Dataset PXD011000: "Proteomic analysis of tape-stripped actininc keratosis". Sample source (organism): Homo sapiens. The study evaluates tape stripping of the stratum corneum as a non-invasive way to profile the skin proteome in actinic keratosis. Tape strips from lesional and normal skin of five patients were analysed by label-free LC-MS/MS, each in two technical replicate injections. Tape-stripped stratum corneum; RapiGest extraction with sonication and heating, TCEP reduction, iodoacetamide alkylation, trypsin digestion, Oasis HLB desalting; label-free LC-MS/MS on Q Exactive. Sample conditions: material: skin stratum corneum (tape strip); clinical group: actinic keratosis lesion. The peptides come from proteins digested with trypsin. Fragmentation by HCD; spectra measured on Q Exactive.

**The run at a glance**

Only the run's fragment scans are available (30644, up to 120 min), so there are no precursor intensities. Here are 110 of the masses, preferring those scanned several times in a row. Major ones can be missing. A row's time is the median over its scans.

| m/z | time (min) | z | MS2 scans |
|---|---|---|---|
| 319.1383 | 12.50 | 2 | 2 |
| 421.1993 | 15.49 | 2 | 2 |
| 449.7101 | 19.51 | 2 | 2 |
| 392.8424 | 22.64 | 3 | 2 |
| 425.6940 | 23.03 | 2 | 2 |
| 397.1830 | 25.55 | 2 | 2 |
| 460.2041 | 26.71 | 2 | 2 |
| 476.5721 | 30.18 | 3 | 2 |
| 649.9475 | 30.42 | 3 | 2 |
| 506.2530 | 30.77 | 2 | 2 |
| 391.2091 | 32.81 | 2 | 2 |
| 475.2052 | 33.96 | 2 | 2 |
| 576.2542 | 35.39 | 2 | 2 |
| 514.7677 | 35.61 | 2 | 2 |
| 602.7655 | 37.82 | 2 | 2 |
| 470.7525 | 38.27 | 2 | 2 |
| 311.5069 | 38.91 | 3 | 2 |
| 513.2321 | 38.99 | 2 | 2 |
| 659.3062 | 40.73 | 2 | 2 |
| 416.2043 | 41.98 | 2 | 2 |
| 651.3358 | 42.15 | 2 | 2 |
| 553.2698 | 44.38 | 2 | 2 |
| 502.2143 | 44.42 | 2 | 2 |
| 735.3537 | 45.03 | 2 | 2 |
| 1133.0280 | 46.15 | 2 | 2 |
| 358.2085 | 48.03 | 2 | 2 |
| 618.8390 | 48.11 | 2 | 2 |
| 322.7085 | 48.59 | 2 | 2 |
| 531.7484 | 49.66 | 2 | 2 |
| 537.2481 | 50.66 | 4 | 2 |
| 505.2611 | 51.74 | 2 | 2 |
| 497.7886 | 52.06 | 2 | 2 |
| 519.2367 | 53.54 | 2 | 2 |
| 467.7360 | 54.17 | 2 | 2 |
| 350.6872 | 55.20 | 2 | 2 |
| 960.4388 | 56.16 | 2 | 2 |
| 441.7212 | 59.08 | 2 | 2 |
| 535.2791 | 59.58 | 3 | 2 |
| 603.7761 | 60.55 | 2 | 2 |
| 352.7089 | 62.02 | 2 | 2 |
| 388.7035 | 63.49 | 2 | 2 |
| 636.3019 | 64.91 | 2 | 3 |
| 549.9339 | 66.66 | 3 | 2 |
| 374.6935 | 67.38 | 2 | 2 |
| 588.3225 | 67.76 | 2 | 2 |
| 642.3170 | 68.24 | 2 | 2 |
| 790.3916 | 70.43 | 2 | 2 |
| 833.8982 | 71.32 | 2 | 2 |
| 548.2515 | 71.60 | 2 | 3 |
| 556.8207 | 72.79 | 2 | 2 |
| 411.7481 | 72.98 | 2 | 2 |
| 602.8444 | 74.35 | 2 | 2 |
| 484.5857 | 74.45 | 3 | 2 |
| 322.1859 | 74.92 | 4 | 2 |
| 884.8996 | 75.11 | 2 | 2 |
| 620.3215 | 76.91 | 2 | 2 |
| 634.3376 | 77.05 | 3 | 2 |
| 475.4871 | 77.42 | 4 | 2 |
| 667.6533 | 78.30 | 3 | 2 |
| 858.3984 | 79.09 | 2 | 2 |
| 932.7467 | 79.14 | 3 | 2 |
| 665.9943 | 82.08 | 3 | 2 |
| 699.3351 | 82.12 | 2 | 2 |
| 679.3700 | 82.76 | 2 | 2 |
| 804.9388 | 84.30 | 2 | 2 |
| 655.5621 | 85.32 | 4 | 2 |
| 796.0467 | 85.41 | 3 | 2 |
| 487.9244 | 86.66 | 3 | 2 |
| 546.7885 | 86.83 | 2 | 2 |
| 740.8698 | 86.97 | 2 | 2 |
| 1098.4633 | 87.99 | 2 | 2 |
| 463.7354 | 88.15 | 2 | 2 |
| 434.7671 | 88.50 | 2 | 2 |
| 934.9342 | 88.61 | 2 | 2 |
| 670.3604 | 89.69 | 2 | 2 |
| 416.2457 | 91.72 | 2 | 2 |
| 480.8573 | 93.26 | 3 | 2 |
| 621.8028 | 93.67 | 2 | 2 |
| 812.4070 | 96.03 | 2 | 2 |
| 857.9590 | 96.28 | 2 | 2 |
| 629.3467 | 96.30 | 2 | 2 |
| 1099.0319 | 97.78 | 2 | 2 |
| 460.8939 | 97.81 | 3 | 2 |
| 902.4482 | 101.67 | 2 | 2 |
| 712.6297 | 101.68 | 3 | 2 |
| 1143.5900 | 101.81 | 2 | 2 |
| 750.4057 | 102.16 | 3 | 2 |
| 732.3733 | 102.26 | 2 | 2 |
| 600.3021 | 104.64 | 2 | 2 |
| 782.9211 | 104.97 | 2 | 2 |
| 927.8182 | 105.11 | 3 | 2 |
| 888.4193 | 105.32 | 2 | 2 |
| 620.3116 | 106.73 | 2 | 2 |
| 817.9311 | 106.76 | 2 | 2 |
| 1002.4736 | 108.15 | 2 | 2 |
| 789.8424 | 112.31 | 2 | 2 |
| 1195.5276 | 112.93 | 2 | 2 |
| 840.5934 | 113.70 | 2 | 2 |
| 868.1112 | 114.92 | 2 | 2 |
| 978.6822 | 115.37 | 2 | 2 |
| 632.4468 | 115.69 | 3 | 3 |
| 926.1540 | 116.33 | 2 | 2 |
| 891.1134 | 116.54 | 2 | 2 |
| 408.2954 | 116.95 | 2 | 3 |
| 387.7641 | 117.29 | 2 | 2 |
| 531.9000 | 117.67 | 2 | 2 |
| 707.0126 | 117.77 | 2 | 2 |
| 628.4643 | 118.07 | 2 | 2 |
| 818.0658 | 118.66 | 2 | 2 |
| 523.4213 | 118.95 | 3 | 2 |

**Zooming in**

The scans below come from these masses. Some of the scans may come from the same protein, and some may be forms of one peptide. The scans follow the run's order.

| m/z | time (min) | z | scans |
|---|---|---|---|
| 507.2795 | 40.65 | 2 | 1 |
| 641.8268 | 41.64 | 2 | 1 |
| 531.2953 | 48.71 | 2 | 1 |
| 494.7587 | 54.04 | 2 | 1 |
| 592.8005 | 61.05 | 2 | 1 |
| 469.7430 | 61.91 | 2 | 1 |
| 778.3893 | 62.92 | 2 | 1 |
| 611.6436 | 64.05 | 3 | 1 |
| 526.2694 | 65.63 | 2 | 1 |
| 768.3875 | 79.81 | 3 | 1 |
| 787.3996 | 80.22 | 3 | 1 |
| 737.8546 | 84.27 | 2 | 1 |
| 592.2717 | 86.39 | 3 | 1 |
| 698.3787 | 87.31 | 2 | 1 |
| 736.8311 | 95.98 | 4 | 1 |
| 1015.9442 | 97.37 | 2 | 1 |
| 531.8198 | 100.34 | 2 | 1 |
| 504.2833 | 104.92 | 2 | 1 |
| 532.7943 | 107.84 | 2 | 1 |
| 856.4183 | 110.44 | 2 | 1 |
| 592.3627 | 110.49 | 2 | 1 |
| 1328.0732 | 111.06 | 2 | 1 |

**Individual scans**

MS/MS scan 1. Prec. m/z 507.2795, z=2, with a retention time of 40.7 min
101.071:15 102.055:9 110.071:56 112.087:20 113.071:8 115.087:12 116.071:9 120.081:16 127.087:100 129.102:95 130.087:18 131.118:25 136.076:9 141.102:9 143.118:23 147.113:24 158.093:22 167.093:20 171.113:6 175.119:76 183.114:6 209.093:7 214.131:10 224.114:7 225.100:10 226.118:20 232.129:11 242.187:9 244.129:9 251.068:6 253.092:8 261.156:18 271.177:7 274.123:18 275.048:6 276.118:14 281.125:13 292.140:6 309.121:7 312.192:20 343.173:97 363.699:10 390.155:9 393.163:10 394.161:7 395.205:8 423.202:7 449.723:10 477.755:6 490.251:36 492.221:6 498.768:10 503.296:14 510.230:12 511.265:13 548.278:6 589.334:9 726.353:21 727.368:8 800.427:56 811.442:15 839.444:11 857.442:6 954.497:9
Rank 1: [Carbamidomethyl]-RPAETNLR - moderate
From: Glutamine synthetase (GLUL, P15104), if the peptide is right
Assigned peaks:
* 175.12 = y1
* 800.43 = y7
* 158.09 = y1-NH3
* 726.35 = b6
* 112.09 = imm R-NH3
* 811.44 = a7
* 503.30 = y4
* 511.27 = b4
* 839.44 = b7
* 214.13 = b1
* 498.77 = precursor-NH3²⁺
* 102.06 = imm E
* 271.18 = y2-NH3

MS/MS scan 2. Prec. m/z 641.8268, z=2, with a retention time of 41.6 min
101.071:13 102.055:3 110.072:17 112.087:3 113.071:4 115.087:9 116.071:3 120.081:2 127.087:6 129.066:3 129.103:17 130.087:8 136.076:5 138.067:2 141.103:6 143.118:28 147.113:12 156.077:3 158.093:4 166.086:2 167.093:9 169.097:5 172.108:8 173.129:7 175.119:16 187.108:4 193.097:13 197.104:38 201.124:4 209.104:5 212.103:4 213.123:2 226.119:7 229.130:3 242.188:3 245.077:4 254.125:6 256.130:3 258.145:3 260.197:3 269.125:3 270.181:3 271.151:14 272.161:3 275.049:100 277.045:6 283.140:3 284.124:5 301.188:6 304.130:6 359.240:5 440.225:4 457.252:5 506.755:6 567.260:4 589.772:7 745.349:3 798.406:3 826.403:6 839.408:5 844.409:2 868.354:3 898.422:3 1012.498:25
Rank 1: [Carbamidomethyl]-GRPAVC[Carbamidomethyl]QPQGR - moderate
From: Keratinocyte proline-rich protein (KPRP, Q5T749) (or a close relative), if the peptide is right
Assigned peaks:
* 1012.50 = y9
* 175.12 = y1
* 271.15 = b2
* 101.07 = imm Q
* 254.13 = b2-NH3
* 826.40 = b7
* 506.76 = y9²⁺
* 457.25 = y4
* 158.09 = y1-NH3
* 440.23 = y4-NH3
* 798.41 = a7
* 112.09 = imm R-NH3
* 898.42 = y8-NH3
* 745.35 = y6
* 844.41 = y7

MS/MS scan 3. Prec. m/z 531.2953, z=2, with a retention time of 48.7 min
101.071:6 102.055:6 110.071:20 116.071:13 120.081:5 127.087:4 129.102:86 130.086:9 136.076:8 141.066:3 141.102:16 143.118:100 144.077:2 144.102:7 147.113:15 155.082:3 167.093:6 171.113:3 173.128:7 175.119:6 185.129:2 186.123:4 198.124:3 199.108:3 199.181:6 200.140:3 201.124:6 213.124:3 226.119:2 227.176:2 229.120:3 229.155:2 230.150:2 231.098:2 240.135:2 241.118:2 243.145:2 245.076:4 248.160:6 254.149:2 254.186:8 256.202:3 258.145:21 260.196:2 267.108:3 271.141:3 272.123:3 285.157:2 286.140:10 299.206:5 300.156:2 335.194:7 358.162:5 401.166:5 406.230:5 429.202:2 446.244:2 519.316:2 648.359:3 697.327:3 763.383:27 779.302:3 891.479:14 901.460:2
Rank 1: [Carbamidomethyl]-LKDELASTK - strong
From: B-cell receptor-associated protein 31 (BCAP31, P51572)
Assigned peaks:
* 143.12 = a1
* 129.10 = y1-H2O
* 763.38 = y7
* 147.11 = y1
* 891.48 = y8
* 130.09 = y1-NH3
* 335.19 = y3
* 248.16 = y2
* 102.06 = imm E
* 358.16 = internal-DEL
* 406.23 = y4
* 299.21 = b2
* 171.11 = b1
* 648.36 = y6
* 519.32 = y5
* 446.24 = y8²⁺
* 230.15 = y2-H2O
* 429.20 = internal-DELA

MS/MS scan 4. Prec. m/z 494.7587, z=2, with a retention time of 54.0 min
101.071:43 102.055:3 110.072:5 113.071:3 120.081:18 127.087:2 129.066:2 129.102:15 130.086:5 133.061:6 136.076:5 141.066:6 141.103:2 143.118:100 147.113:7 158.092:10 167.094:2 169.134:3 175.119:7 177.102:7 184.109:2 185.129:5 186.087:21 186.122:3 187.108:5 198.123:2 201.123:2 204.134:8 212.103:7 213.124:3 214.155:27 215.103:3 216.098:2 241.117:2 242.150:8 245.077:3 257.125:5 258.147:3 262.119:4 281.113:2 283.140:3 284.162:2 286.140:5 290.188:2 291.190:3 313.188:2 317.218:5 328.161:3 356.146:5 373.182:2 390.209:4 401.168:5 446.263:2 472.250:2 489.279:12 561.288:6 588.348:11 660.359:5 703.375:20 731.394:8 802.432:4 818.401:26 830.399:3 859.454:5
Rank 1: [Carbamidomethyl]-IDDVVNTR - strong
From: T-complex protein 1 subunit delta (CCT4, P50991)
Assigned peaks:
* 143.12 = a1
* 818.40 = y7
* 703.38 = y6
* 489.28 = y4
* 588.35 = y5
* 158.09 = y1-NH3
* 175.12 = y1
* 401.17 = b3
* 286.14 = b2
* 187.11 = internal-DV-CO
* 390.21 = y3
* 258.15 = a2
* 215.10 = internal-DV
* 373.18 = y3-NH3
* 216.10 = internal-NT
* 313.19 = internal-VVN
* 472.25 = y4-NH3

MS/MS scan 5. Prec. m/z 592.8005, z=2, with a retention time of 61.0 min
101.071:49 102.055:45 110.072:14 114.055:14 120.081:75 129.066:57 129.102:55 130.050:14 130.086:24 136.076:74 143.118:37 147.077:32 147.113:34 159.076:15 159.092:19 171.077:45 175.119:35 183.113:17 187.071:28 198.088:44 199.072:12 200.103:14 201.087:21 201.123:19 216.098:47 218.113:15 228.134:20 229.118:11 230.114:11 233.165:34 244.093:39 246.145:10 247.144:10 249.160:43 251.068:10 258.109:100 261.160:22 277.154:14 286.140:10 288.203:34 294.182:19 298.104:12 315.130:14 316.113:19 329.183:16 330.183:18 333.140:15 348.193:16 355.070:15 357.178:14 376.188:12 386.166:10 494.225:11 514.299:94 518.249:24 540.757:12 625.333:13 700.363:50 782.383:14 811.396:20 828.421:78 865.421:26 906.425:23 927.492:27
Rank 1: AGEVQE[Carbamidomethyl]PELR - strong
From: Zinc-alpha-2-glycoprotein (AZGP1, P25311)
Assigned peaks:
* 258.11 = b3
* 514.30 = y4
* 828.42 = y6
* 129.07 = b2
* 700.36 = y5
* 101.07 = a2
* 102.06 = imm E
* 175.12 = y1
* 288.20 = y2
* 927.49 = y7
* 811.40 = y6-NH3
* 329.18 = a4
* 357.18 = b4
* 230.11 = a3
* 286.14 = internal-GEV

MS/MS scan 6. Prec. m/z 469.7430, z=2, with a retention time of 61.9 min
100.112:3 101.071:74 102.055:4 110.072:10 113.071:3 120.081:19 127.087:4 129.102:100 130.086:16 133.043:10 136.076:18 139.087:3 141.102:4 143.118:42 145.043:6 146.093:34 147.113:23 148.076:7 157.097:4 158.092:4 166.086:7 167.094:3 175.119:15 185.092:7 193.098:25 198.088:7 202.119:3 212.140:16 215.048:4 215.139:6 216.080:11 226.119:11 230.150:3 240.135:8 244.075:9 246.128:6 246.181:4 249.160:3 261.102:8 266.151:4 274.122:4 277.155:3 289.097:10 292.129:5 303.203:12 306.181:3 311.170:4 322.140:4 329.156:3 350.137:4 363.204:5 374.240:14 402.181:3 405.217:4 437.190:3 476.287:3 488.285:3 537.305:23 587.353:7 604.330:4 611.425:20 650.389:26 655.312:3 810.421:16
Rank 1: [Carbamidomethyl]-AC[Carbamidomethyl]LYAGVK - strong
From: Glutamine synthetase (GLUL, P15104)
Assigned peaks:
* 129.10 = y1-H2O
* 101.07 = a1
* 650.39 = y6
* 147.11 = y1
* 537.31 = y5
* 136.08 = imm Y
* 130.09 = y1-NH3
* 810.42 = y7
* 374.24 = y4
* 303.20 = y3
* 133.04 = imm C(cam)
* 289.10 = b2
* 261.10 = a2
* 292.13 = internal-YAG
* 246.18 = y2
* 405.22 = internal-LYAG
* 402.18 = b3

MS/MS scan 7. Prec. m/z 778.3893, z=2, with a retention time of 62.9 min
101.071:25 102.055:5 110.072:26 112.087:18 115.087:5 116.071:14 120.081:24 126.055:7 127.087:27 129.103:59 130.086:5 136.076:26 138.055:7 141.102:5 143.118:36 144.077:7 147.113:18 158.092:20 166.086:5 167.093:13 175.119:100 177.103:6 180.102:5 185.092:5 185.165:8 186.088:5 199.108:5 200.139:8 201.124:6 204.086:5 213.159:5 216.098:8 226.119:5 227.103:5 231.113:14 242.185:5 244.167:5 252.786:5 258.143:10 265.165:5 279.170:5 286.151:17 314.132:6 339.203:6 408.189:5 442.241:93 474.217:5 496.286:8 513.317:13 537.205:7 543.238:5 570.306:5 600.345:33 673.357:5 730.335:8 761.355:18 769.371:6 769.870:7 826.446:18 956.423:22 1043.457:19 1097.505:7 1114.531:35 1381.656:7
Rank 1: [Carbamidomethyl]-RLDQC[Carbamidomethyl]PESPLQR - moderate
From: Keratinocyte proline-rich protein (KPRP, Q5T749) (or a close relative), if the peptide is right
Assigned peaks:
* 175.12 = y1
* 442.24 = b3
* 1114.53 = y9
* 600.35 = y5
* 101.07 = imm Q
* 956.42 = b7
* 158.09 = y1-NH3
* 1043.46 = b8
* 826.45 = y7
* 112.09 = imm R-NH3
* 286.15 = y2-NH3
* 513.32 = y4
* 496.29 = y4-NH3
* 730.34 = b5
* 1381.66 = b11
* 769.87 = precursor-NH3²⁺
* 1097.51 = y9-NH3
* 339.20 = internal-PLQ
* 769.37 = precursor-H2O²⁺
* 314.13 = internal-PES
* 185.09 = internal-SP
* 102.06 = imm E
* 227.10 = internal-PE
* 570.31 = b4
* 199.11 = internal-PE-CO

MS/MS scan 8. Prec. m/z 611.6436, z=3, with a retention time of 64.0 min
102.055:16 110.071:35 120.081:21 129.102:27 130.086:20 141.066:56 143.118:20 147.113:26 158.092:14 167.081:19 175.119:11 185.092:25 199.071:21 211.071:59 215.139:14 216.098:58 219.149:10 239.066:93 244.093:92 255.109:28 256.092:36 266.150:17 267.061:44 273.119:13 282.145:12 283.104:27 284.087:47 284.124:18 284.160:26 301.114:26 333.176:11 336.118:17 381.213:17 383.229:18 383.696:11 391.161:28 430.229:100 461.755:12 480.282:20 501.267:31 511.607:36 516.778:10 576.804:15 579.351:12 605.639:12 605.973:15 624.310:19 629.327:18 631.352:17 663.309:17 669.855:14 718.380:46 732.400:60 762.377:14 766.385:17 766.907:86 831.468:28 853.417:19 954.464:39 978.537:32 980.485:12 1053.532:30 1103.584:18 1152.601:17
Rank 1: [Carbamidomethyl]-QDPPSVVVTSHQAPGEK - weak; QD[Carbamidomethyl]PPSVVVTSHQAPGEK - very weak
The peaks do not settle the modification site.
From: Zinc-alpha-2-glycoprotein (AZGP1, P25311), if the peptide is right
Assigned peaks, assuming the first:
* 430.23 = y4
* 766.91 = y15²⁺
* 284.09 = b2-NH3
* 718.38 = y14²⁺
* 954.46 = y9
* 511.61 = y15³⁺
* 110.07 = imm H
* 501.27 = y5
* 1053.53 = y10
* 283.10 = b2-H2O
* 129.10 = y1-H2O
* 284.16 = internal-PSV
* 301.11 = b2
* 147.11 = y1
* 185.09 = internal-PS
* 480.28 = internal-PPSVV
* 130.09 = y1-NH3
* 167.08 = internal-PS-H2O
* 853.42 = y8
* 629.33 = y6
* 383.23 = internal-PSVV
* 284.12 = internal-PGE
* 266.15 = internal-PSV-H2O
* 663.31 = b6-H2O
* 381.21 = internal-PPSV
* 766.39 = y7
* 1152.60 = y11
* 102.06 = imm E
* 576.80 = y11²⁺
* 605.97 = precursor-NH3³⁺
* 158.09 = a1
* 762.38 = b7-H2O
* 669.86 = y13²⁺
* 273.12 = a2
* 282.15 = internal-PPS
* 579.35 = internal-PPSVVV
* 605.64 = precursor-H2O³⁺
* 333.18 = y3
* 383.70 = y7²⁺

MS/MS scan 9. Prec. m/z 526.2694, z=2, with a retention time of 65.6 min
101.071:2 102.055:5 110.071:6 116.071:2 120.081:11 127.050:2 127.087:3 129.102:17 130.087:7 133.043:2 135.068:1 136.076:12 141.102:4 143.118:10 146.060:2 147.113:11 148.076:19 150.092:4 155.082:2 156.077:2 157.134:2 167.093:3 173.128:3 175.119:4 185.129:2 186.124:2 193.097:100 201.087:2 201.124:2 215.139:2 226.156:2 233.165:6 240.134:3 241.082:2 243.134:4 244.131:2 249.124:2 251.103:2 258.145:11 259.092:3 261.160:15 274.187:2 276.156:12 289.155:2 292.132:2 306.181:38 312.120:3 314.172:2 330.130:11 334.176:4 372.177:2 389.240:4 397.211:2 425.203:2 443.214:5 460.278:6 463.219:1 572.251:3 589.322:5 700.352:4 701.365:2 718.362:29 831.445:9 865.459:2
Rank 1: [Carbamidomethyl]-YIEEAIEK - strong
From: Glutamine synthetase (GLUL, P15104)
Assigned peaks:
* 193.10 = a1
* 306.18 = a2
* 718.36 = y6
* 129.10 = y1-H2O
* 136.08 = imm Y
* 276.16 = y2
* 330.13 = internal-EEA
* 147.11 = y1
* 258.15 = y2-H2O
* 831.45 = y7
* 130.09 = y1-NH3
* 460.28 = y4
* 443.21 = internal-IEEA
* 589.32 = y5
* 102.06 = imm E
* 700.35 = y6-H2O
* 389.24 = y3
* 243.13 = internal-IE
* 334.18 = b2
* 312.12 = internal-EEA-H2O
* 259.09 = internal-EE
* 157.13 = internal-AI-CO
* 241.08 = internal-EE-H2O
* 185.13 = internal-AI
* 215.14 = internal-IE-CO
* 314.17 = internal-EAI
* 201.09 = internal-EA
* 372.18 = internal-IEE
* 463.22 = b3

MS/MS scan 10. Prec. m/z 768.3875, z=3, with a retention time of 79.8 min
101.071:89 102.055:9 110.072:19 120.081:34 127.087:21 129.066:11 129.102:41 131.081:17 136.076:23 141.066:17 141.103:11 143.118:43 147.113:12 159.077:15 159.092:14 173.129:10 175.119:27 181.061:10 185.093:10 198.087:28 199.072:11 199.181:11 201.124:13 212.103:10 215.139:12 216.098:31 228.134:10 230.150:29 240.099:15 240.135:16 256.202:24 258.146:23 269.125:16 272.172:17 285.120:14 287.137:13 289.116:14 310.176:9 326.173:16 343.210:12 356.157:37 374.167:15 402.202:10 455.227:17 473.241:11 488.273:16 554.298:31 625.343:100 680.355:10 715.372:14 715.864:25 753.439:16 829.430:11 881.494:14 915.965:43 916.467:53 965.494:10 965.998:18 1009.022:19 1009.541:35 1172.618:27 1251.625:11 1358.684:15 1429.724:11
Rank 1: ASQSVSSNLAWYQQKPGQAPR - very strong
From: Immunoglobulin kappa variable 3D-15 (IGKV3D-15, A0A087WSY6) (or a close relative)
Assigned peaks:
* 625.34 = y6
* 101.07 = imm Q
* 916.47 = y16²⁺ M+1
* 915.97 = y16²⁺
* 356.16 = b4-H2O
* 1009.54 = y9
* 216.10 = internal-SQ
* 198.09 = internal-SQ-H2O
* 175.12 = y1
* 1172.62 = y10
* 136.08 = imm Y
* 1009.02 = y18²⁺
* 966.00 = y17²⁺ M+1
* 131.08 = a2
* 272.17 = y2
* 141.07 = b2-H2O
* 455.23 = b5-H2O
* 269.13 = b3-H2O
* 753.44 = y7
* 374.17 = b4
* 159.08 = b2
* 1358.68 = y11
* 159.09 = imm W
* 289.12 = internal-SSN
* 881.49 = y8
* 715.37 = y12²⁺
* 287.14 = b3
* 343.21 = y3
* 473.24 = b5
* 1429.72 = y12
* 965.49 = y17²⁺
* 228.13 = internal-NL
* 402.20 = internal-SQSV

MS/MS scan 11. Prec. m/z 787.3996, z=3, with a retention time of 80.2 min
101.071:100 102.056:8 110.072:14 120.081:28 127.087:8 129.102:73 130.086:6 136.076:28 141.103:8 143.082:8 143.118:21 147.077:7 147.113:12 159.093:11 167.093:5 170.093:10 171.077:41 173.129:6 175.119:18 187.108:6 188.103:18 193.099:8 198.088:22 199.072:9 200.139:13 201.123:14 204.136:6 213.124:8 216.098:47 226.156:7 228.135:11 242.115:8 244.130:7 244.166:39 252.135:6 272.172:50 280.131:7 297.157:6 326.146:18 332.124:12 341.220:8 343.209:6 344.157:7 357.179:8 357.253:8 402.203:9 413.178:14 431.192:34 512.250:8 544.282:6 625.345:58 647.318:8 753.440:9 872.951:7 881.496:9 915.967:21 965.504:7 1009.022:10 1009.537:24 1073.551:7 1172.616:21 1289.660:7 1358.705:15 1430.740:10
Against scan 10, the neutral mass is about 57.04 Da heavier. Shared peaks include that scan's y6, y7, y8, y10, y11, y16²⁺, y17²⁺ and y18²⁺.
Rank 1: [Carbamidomethyl]-ASQSVSSNLAWYQQKPGQAPR - moderate
From: Immunoglobulin kappa variable 3D-15 (IGKV3D-15, A0A087WSY6) (or a close relative), if the peptide is right
Assigned peaks:
* 101.07 = a1
* 625.35 = y6
* 272.17 = y2
* 216.10 = b2
* 431.19 = b4
* 136.08 = imm Y
* 198.09 = b2-H2O
* 915.97 = y16²⁺
* 1172.62 = y10
* 175.12 = y1
* 188.10 = a2
* 326.15 = b3-H2O
* 1358.71 = y11
* 413.18 = b4-H2O
* 200.14 = internal-NL-CO
* 159.09 = imm W
* 228.14 = internal-NL
* 1009.02 = y18²⁺
* 881.50 = y8
* 753.44 = y7
* 512.25 = b5-H2O
* 965.50 = y17²⁺
* 344.16 = b3
* 226.16 = internal-KP
* 297.16 = internal-QAP
* 187.11 = internal-SV
* 343.21 = y3

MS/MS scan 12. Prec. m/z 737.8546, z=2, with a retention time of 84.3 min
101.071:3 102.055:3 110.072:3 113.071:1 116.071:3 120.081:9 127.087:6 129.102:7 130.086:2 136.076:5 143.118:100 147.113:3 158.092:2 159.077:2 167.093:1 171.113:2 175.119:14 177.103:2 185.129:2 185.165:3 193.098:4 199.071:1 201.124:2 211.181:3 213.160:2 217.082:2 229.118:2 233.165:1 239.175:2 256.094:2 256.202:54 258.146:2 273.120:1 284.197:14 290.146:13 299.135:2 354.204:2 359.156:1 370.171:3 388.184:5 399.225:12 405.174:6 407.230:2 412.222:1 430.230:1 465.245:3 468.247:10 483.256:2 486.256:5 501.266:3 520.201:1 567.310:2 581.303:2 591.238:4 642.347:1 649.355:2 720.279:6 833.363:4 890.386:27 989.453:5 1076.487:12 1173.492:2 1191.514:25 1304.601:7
Rank 1: [Carbamidomethyl]-ILDSVGIEADDDR - strong
From: Large ribosomal subunit protein P2 (RPLP2, P05387)
Assigned peaks:
* 143.12 = a1
* 256.20 = a2
* 890.39 = y8
* 1191.51 = y11
* 284.20 = b2
* 175.12 = y1
* 290.15 = y2
* 1076.49 = y10
* 399.23 = b3
* 468.25 = b4-H2O
* 1304.60 = y12
* 720.28 = y6
* 405.17 = y3
* 989.45 = y9
* 486.26 = b4
* 833.36 = y7
* 591.24 = y5
* 102.06 = imm E
* 567.31 = b5-H2O
* 158.09 = y1-NH3
* 201.12 = internal-LD-CO
* 171.11 = b1
* 229.12 = internal-LD
* 642.35 = b6
* 359.16 = internal-DSVG
* 520.20 = y4
* 273.12 = y2-NH3

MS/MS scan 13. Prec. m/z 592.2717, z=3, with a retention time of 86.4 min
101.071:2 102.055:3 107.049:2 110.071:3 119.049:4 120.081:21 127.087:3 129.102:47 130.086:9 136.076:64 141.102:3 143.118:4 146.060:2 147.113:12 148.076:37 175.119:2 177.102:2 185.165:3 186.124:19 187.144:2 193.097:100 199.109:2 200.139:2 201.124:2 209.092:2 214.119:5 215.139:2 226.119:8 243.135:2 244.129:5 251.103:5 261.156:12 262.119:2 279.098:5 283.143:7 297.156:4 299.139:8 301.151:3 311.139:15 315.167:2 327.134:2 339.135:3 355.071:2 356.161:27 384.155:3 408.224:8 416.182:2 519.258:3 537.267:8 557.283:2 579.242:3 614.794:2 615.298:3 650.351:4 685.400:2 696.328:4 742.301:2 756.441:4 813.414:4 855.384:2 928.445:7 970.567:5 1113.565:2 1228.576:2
Rank 1: [Carbamidomethyl]-YYYDGKDYIEFNK - moderate
From: Zinc-alpha-2-glycoprotein (AZGP1, P25311), if the peptide is right
Assigned peaks:
* 193.10 = a1
* 136.08 = imm Y
* 129.10 = y1-H2O
* 356.16 = a2
* 120.08 = imm F
* 186.12 = internal-GK
* 147.11 = y1
* 261.16 = y2
* 130.09 = y1-NH3
* 537.27 = y4
* 299.14 = internal-YY-CO
* 408.22 = y3
* 928.45 = y7
* 244.13 = y2-NH3
* 251.10 = internal-YD-CO
* 279.10 = internal-YD
* 696.33 = y11²⁺
* 650.35 = y5
* 813.41 = y6
* 102.06 = imm E
* 384.16 = b2
* 301.15 = internal-DGK
* 615.30 = y10²⁺ M+1
* 519.26 = y4-H2O
* 557.28 = y9²⁺
* 1228.58 = y10
* 243.14 = internal-IE
* 614.79 = y10²⁺
* 327.13 = internal-YY
* 215.14 = internal-IE-CO
* 262.12 = internal-FN
* 1113.57 = y9

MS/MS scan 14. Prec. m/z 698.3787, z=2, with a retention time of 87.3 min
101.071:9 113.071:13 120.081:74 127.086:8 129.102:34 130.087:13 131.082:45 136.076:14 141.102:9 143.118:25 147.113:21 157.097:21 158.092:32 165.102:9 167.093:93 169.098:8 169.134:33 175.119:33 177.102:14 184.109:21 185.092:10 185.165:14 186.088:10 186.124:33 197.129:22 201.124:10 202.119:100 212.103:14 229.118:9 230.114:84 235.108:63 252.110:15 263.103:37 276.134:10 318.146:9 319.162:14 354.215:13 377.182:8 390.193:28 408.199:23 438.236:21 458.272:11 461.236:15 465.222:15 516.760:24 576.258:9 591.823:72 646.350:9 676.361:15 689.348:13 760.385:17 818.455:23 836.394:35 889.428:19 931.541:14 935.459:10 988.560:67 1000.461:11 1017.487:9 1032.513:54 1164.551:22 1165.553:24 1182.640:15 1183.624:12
Rank 1: NVH[Carbamidomethyl]GINFVSPVR - strong
From: Dipeptidyl peptidase 1 (CTSC, P53634)
Assigned peaks:
* 120.08 = imm F
* 591.82 = y10²⁺
* 988.56 = y9
* 175.12 = y1
* 186.12 = a2
* 158.09 = y1-NH3
* 390.19 = b3-H2O
* 408.20 = b3
* 818.46 = y7
* 465.22 = b4
* 1182.64 = y10
* 461.24 = b8-NH3²⁺
* 931.54 = y8
* 354.22 = y3-NH3
* 458.27 = y4

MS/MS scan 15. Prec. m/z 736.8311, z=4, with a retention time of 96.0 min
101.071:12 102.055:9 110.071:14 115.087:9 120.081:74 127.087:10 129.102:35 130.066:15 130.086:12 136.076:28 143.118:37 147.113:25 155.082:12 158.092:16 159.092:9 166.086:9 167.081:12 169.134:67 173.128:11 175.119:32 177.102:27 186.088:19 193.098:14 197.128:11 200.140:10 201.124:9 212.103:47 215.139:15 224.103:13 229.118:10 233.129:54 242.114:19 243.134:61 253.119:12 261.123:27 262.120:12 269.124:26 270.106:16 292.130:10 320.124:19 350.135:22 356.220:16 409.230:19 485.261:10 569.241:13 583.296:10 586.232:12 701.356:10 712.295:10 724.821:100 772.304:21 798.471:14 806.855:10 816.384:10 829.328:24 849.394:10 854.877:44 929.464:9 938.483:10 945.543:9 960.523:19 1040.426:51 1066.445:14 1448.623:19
Rank 1: [Carbamidomethyl]-SPSPC[Carbamidomethyl]WGPNPVPYPGDLGC[Carbamidomethyl]HESSPHR - very weak
From: Keratinocyte proline-rich protein (KPRP, Q5T749) (or a close relative), if the peptide is right
Assigned peaks:
* 724.82 = y13²⁺
* 1040.43 = b9
* 854.88 = y15²⁺
* 175.12 = y1
* 136.08 = imm Y
* 269.12 = internal-GPN
* 829.33 = b7
* 772.30 = b6
* 409.23 = y3
* 242.11 = b2
* 1448.62 = y13
* 158.09 = y1-NH3
* 270.11 = internal-PGD
* 1066.45 = y9
* 110.07 = imm H
* 224.10 = b2-H2O
* 586.23 = b5
* 849.39 = y7
* 583.30 = y5
* 102.06 = imm E
* 159.09 = imm W

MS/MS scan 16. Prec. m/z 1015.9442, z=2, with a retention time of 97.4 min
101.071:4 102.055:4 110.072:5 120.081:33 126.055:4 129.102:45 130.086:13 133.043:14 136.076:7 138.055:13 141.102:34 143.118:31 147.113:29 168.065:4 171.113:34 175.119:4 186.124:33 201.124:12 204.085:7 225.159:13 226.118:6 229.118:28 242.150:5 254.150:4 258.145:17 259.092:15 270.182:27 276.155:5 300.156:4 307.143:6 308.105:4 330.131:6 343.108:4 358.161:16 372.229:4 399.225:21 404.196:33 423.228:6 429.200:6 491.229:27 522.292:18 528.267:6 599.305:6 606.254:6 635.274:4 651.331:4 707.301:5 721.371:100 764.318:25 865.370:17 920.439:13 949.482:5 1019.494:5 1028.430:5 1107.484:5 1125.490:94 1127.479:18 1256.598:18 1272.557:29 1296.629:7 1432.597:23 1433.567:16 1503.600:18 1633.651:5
Rank 1: GLVEEAC[Carbamidomethyl]FPYTGTDSPC[Carbamidomethyl]K - very strong
From: Dipeptidyl peptidase 1 (CTSC, P53634)
Assigned peaks:
* 1125.49 = y10
* 129.10 = y1-H2O
* 171.11 = b2
* 404.20 = y3
* 120.08 = imm F
* 143.12 = a2
* 1272.56 = y11
* 147.11 = y1
* 229.12 = internal-VE
* 491.23 = y4
* 270.18 = b3
* 764.32 = y7
* 1432.60 = y12
* 399.23 = b4
* 865.37 = y8
* 358.16 = internal-VEE
* 259.09 = internal-EE
* 133.04 = imm C(cam)
* 130.09 = y1-NH3
* 201.12 = internal-VE-CO
* 136.08 = imm Y
* 606.25 = y5
* 599.31 = b6
* 330.13 = internal-EEA
* 429.20 = internal-VEEA
* 307.14 = y2
* 528.27 = b5
* 1028.43 = y9
* 1107.48 = y10-H2O
* 707.30 = y6
* 102.06 = imm E
* 308.11 = internal-C[Carbamidomethyl]F

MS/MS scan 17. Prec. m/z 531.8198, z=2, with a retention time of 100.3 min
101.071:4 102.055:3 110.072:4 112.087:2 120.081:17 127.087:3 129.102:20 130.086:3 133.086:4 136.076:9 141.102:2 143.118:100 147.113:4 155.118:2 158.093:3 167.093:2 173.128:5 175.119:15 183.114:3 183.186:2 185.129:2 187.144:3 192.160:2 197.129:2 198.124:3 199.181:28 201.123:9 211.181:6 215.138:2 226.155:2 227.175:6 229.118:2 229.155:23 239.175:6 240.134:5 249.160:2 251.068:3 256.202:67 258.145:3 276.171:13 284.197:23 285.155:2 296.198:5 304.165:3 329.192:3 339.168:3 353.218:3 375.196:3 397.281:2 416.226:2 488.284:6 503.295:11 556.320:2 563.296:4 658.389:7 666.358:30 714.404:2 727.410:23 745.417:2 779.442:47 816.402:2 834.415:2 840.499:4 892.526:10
Rank 1: [Carbamidomethyl]-LLIYGASIR - strong
From: Immunoglobulin kappa variable 3D-15 (IGKV3D-15, A0A087WSY6)
Assigned peaks:
* 143.12 = a1
* 256.20 = a2
* 779.44 = y7
* 666.36 = y6
* 199.18 = internal-LI-CO
* 284.20 = b2
* 175.12 = y1
* 503.30 = y5
* 892.53 = y8
* 136.08 = imm Y
* 201.12 = internal-SI
* 227.18 = internal-LI
* 173.13 = internal-SI-CO
* 183.11 = internal-SI-H2O
* 158.09 = y1-NH3
* 397.28 = b3
* 112.09 = imm R-NH3

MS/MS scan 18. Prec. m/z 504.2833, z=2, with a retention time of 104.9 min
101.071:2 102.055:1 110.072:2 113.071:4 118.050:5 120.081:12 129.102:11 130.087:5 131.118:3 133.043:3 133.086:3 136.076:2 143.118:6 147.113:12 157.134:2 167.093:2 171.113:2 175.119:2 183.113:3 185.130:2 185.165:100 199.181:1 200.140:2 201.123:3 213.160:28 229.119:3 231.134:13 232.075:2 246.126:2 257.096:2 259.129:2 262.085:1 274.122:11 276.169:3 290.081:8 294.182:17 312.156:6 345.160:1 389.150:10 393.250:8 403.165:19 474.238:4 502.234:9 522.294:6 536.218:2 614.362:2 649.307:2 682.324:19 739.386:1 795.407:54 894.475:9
Rank 1: LVLC[Carbamidomethyl]EVFK - very strong
From: Glutamine synthetase (GLUL, P15104)
Assigned peaks:
* 185.17 = a2
* 795.41 = y6
* 213.16 = b2
* 403.17 = internal-LC[Carbamidomethyl]E
* 682.32 = y5
* 294.18 = y2
* 147.11 = y1
* 120.08 = imm F
* 274.12 = internal-LC[Carbamidomethyl]
* 129.10 = y1-H2O
* 389.15 = internal-C[Carbamidomethyl]EV
* 502.23 = internal-VLC[Carbamidomethyl]E
* 894.48 = y7
* 393.25 = y3
* 290.08 = internal-C[Carbamidomethyl]E
* 522.29 = y4
* 130.09 = y1-NH3
* 276.17 = y2-H2O
* 133.04 = imm C(cam)
* 229.12 = internal-EV
* 201.12 = internal-EV-CO
* 536.22 = internal-C[Carbamidomethyl]EVF
* 246.13 = internal-LC[Carbamidomethyl]-CO
* 102.06 = imm E
* 262.09 = internal-C[Carbamidomethyl]E-CO

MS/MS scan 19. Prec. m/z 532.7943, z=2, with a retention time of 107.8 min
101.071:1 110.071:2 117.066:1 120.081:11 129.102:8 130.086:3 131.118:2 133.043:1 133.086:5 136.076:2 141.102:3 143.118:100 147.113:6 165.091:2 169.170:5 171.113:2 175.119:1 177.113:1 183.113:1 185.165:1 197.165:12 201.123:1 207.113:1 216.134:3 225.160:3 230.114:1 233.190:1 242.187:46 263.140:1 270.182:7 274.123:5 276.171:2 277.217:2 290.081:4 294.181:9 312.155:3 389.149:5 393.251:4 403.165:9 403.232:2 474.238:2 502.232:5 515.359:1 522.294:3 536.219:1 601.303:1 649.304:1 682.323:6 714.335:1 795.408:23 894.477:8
Against scan 18, this peptide measures about 57.02 Da heavier. Shared peaks include scan 18's y1, y2, y3, y4, y5, y6 and y7. Moved by the same mass: scan 18's b2 to 270.18.
Rank 1: [Carbamidomethyl]-LVLC[Carbamidomethyl]EVFK - strong
From: Glutamine synthetase (GLUL, P15104)
Assigned peaks:
* 143.12 = a1
* 242.19 = a2
* 795.41 = y6
* 120.08 = imm F
* 403.17 = internal-LC[Carbamidomethyl]E
* 294.18 = y2
* 129.10 = y1-H2O
* 894.48 = y7
* 270.18 = b2
* 147.11 = y1
* 682.32 = y5
* 274.12 = internal-LC[Carbamidomethyl]
* 389.15 = internal-C[Carbamidomethyl]EV
* 502.23 = internal-VLC[Carbamidomethyl]E
* 290.08 = internal-C[Carbamidomethyl]E
* 393.25 = y3
* 130.09 = y1-NH3
* 522.29 = y4
* 276.17 = y2-H2O
* 171.11 = b1
* 133.04 = imm C(cam)
* 536.22 = internal-C[Carbamidomethyl]EVF

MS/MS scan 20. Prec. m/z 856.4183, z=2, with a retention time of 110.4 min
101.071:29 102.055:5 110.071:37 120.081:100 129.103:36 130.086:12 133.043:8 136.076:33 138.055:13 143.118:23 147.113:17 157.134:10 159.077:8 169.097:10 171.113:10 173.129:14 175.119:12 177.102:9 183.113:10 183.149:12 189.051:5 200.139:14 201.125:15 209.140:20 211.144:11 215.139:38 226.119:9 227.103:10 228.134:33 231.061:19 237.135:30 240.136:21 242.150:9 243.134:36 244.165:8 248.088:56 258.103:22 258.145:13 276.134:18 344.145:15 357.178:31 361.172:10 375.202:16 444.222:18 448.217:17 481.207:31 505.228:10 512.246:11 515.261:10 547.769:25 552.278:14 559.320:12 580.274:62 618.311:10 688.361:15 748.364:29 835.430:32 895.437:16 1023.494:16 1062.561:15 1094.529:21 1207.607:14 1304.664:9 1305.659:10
Rank 1: HVEDVPAFQALGSLND - very strong
From: Zinc-alpha-2-glycoprotein (AZGP1, P25311)
Assigned peaks:
* 120.08 = imm F
* 580.27 = b5
* 248.09 = y2
* 110.07 = imm H
* 228.13 = internal-LN
* 481.21 = b4
* 237.14 = b2
* 748.36 = b7
* 101.07 = imm Q
* 547.77 = b10²⁺
* 143.12 = internal-LG-CO
* 1094.53 = b10
* 240.14 = internal-LGS-H2O
* 209.14 = a2
* 231.06 = y2-NH3
* 444.22 = internal-PAFQ
* 276.13 = internal-FQ
* 448.22 = b8²⁺
* 895.44 = b8
* 1023.49 = b9
* 201.13 = internal-SL
* 344.15 = y3-NH3
* 173.13 = internal-SL-CO
* 200.14 = internal-LN-CO
* 552.28 = a5
* 1207.61 = b11
* 258.15 = internal-LGS
* 512.25 = b9²⁺
* 618.31 = y6
* 169.10 = internal-PA
* 171.11 = internal-LG
* 515.26 = internal-PAFQA
* 361.17 = y3
* 505.23 = y5
* 183.11 = internal-SL-H2O
* 242.15 = internal-ALG
* 102.06 = imm E

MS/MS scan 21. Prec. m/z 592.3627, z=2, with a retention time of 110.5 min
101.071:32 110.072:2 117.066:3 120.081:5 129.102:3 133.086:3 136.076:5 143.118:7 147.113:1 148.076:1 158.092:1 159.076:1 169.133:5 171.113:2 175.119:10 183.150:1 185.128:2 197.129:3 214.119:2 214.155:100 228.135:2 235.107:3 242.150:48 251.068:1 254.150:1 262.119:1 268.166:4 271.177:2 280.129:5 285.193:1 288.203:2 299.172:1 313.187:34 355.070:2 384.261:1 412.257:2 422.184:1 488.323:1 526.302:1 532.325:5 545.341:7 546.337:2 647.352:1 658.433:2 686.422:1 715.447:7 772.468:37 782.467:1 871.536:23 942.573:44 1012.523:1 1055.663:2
Rank 1: [Carbamidomethyl]-ALAVGGLGSIIR - strong
From: Actin-related protein 2/3 complex subunit 5-like protein (ARPC5L, Q9BPX5)
Assigned peaks:
* 214.16 = a2
* 242.15 = b2
* 942.57 = y10
* 772.47 = y8
* 313.19 = b3
* 101.07 = a1
* 871.54 = y9
* 175.12 = y1
* 715.45 = y7
* 143.12 = internal-AV-CO
* 545.34 = y5
* 214.12 = internal-VGG
* 185.13 = internal-LA
* 1055.66 = y11
* 288.20 = y2
* 271.18 = y2-NH3
* 171.11 = internal-AV
* 228.14 = internal-AVG
* 412.26 = b4
* 285.19 = a3
* 384.26 = y3-NH3
* 488.32 = y4
* 158.09 = y1-NH3
* 526.30 = b6

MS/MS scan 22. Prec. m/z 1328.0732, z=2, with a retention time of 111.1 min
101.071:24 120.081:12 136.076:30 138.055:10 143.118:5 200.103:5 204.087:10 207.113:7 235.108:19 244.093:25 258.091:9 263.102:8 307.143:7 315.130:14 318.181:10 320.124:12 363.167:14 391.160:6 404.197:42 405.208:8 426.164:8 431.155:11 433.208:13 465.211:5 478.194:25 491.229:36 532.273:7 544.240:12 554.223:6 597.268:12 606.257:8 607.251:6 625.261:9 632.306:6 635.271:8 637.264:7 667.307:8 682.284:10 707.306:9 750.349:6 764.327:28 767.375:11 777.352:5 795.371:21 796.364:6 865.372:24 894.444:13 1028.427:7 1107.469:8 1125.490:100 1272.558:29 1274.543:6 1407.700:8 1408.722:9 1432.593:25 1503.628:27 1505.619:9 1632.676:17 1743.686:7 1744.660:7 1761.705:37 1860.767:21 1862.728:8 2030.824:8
Against scan 16, the neutral mass is about 624.26 Da heavier. Shared peaks include that scan's y5, y6, y7, y8, y9, y10, y11 and y12. Shifted by that mass: that scan's b2 to 795.37 (b7 here), b3 to 894.44 (b8 here).
Rank 1: YAQDFGLVEEAC[Carbamidomethyl]FPYTGTDSPC[Carbamidomethyl]K - very strong
From: Dipeptidyl peptidase 1 (CTSC, P53634)
Assigned peaks:
* 1125.49 = y10
* 404.20 = y3
* 1761.71 = y15
* 491.23 = y4
* 136.08 = imm Y
* 1272.56 = y11
* 764.33 = y7
* 1503.63 = y13
* 478.19 = b4
* 1432.59 = y12
* 244.09 = internal-QD
* 865.37 = y8
* 101.07 = imm Q
* 795.37 = b7
* 1860.77 = y16
* 235.11 = b2
* 1632.68 = y14
* 363.17 = b3
* 315.13 = internal-AQD
* 433.21 = internal-DFGL
* 894.44 = b8
* 320.12 = internal-DFG
* 597.27 = a5
* 120.08 = imm F
* 767.38 = a7
* 318.18 = internal-FGL
* 682.28 = b6
* 707.31 = y6
* 625.26 = b5
* 258.09 = internal-PC[Carbamidomethyl]
* 263.10 = internal-DF
* 635.27 = internal-PYTGTD
* 1107.47 = y10-H2O
* 606.26 = y5
* 307.14 = y2
* 207.11 = a2
* 1743.69 = y15-H2O
* 1028.43 = y9
* 391.16 = internal-QDF
* 607.25 = b5-H2O
* 777.35 = b7-H2O
* 200.10 = internal-AQ

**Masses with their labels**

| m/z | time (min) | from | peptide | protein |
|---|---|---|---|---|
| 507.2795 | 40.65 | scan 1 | [Carbamidomethyl]-RPAETNLR (uncertain) | GLUL, if the peptide is right |
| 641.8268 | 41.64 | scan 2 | [Carbamidomethyl]-GRPAVC[Carbamidomethyl]QPQGR (uncertain) | KPRP (or a close relative), if the peptide is right |
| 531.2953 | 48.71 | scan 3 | [Carbamidomethyl]-LKDELASTK | BCAP31 |
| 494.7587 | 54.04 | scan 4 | [Carbamidomethyl]-IDDVVNTR | CCT4 |
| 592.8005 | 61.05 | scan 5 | AGEVQE[Carbamidomethyl]PELR | AZGP1 |
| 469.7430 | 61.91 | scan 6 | [Carbamidomethyl]-AC[Carbamidomethyl]LYAGVK | GLUL |
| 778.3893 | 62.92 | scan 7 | [Carbamidomethyl]-RLDQC[Carbamidomethyl]PESPLQR (uncertain) | KPRP (or a close relative), if the peptide is right |
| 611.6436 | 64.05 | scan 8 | [Carbamidomethyl]-QDPPSVVVTSHQAPGEK (uncertain) | AZGP1, if the peptide is right |
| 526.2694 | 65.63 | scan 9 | [Carbamidomethyl]-YIEEAIEK | GLUL |
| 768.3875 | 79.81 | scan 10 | ASQSVSSNLAWYQQKPGQAPR | IGKV3D-15 (or a close relative) |
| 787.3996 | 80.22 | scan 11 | [Carbamidomethyl]-ASQSVSSNLAWYQQKPGQAPR (uncertain) | IGKV3D-15 (or a close relative), if the peptide is right |
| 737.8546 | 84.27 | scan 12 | [Carbamidomethyl]-ILDSVGIEADDDR | RPLP2 |
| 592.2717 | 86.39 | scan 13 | [Carbamidomethyl]-YYYDGKDYIEFNK (uncertain) | AZGP1, if the peptide is right |
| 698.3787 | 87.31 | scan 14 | NVH[Carbamidomethyl]GINFVSPVR | CTSC |
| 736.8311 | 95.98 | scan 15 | [Carbamidomethyl]-SPSPC[Carbamidomethyl]WGPNPVPYPGDLGC[Carbamidomethyl]HESSPHR (only a guess) | KPRP (or a close relative), if the peptide is right |
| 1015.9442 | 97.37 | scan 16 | GLVEEAC[Carbamidomethyl]FPYTGTDSPC[Carbamidomethyl]K | CTSC |
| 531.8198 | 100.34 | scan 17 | [Carbamidomethyl]-LLIYGASIR | IGKV3D-15 |
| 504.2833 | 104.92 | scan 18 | LVLC[Carbamidomethyl]EVFK | GLUL |
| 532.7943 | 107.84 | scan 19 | [Carbamidomethyl]-LVLC[Carbamidomethyl]EVFK | GLUL |
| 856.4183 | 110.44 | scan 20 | HVEDVPAFQALGSLND | AZGP1 |
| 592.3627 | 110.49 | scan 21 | [Carbamidomethyl]-ALAVGGLGSIIR | ARPC5L |
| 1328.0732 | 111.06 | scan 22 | YAQDFGLVEEAC[Carbamidomethyl]FPYTGTDSPC[Carbamidomethyl]K | CTSC |

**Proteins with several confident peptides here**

- Scans 5 and 20: 2 peptides of Zinc-alpha-2-glycoprotein (AZGP1, P25311). These scans cover residues 40-55 and 242-251 of its 298 residues. Scans 8 and 13 may belong here too.
- Scans 6, 9, 18 and 19: 3 peptides of Glutamine synthetase (GLUL, P15104). These scans cover residues 96-103, 182-189 and 269-276 of its 373 residues. Scan 1 may belong here too.
- Scans 10 and 17: 2 peptides of Immunoglobulin kappa variable 3D-15 (IGKV3D-15, A0A087WSY6). These scans cover residues 45-74 of its 115 residues. 1 of the peptides could also come from a close relative. Scan 11 may belong here too.
- Scans 14, 16 and 22: 3 peptides of Dipeptidyl peptidase 1 (CTSC, P53634). These scans cover residues 239-250 and 310-332 of its 463 residues.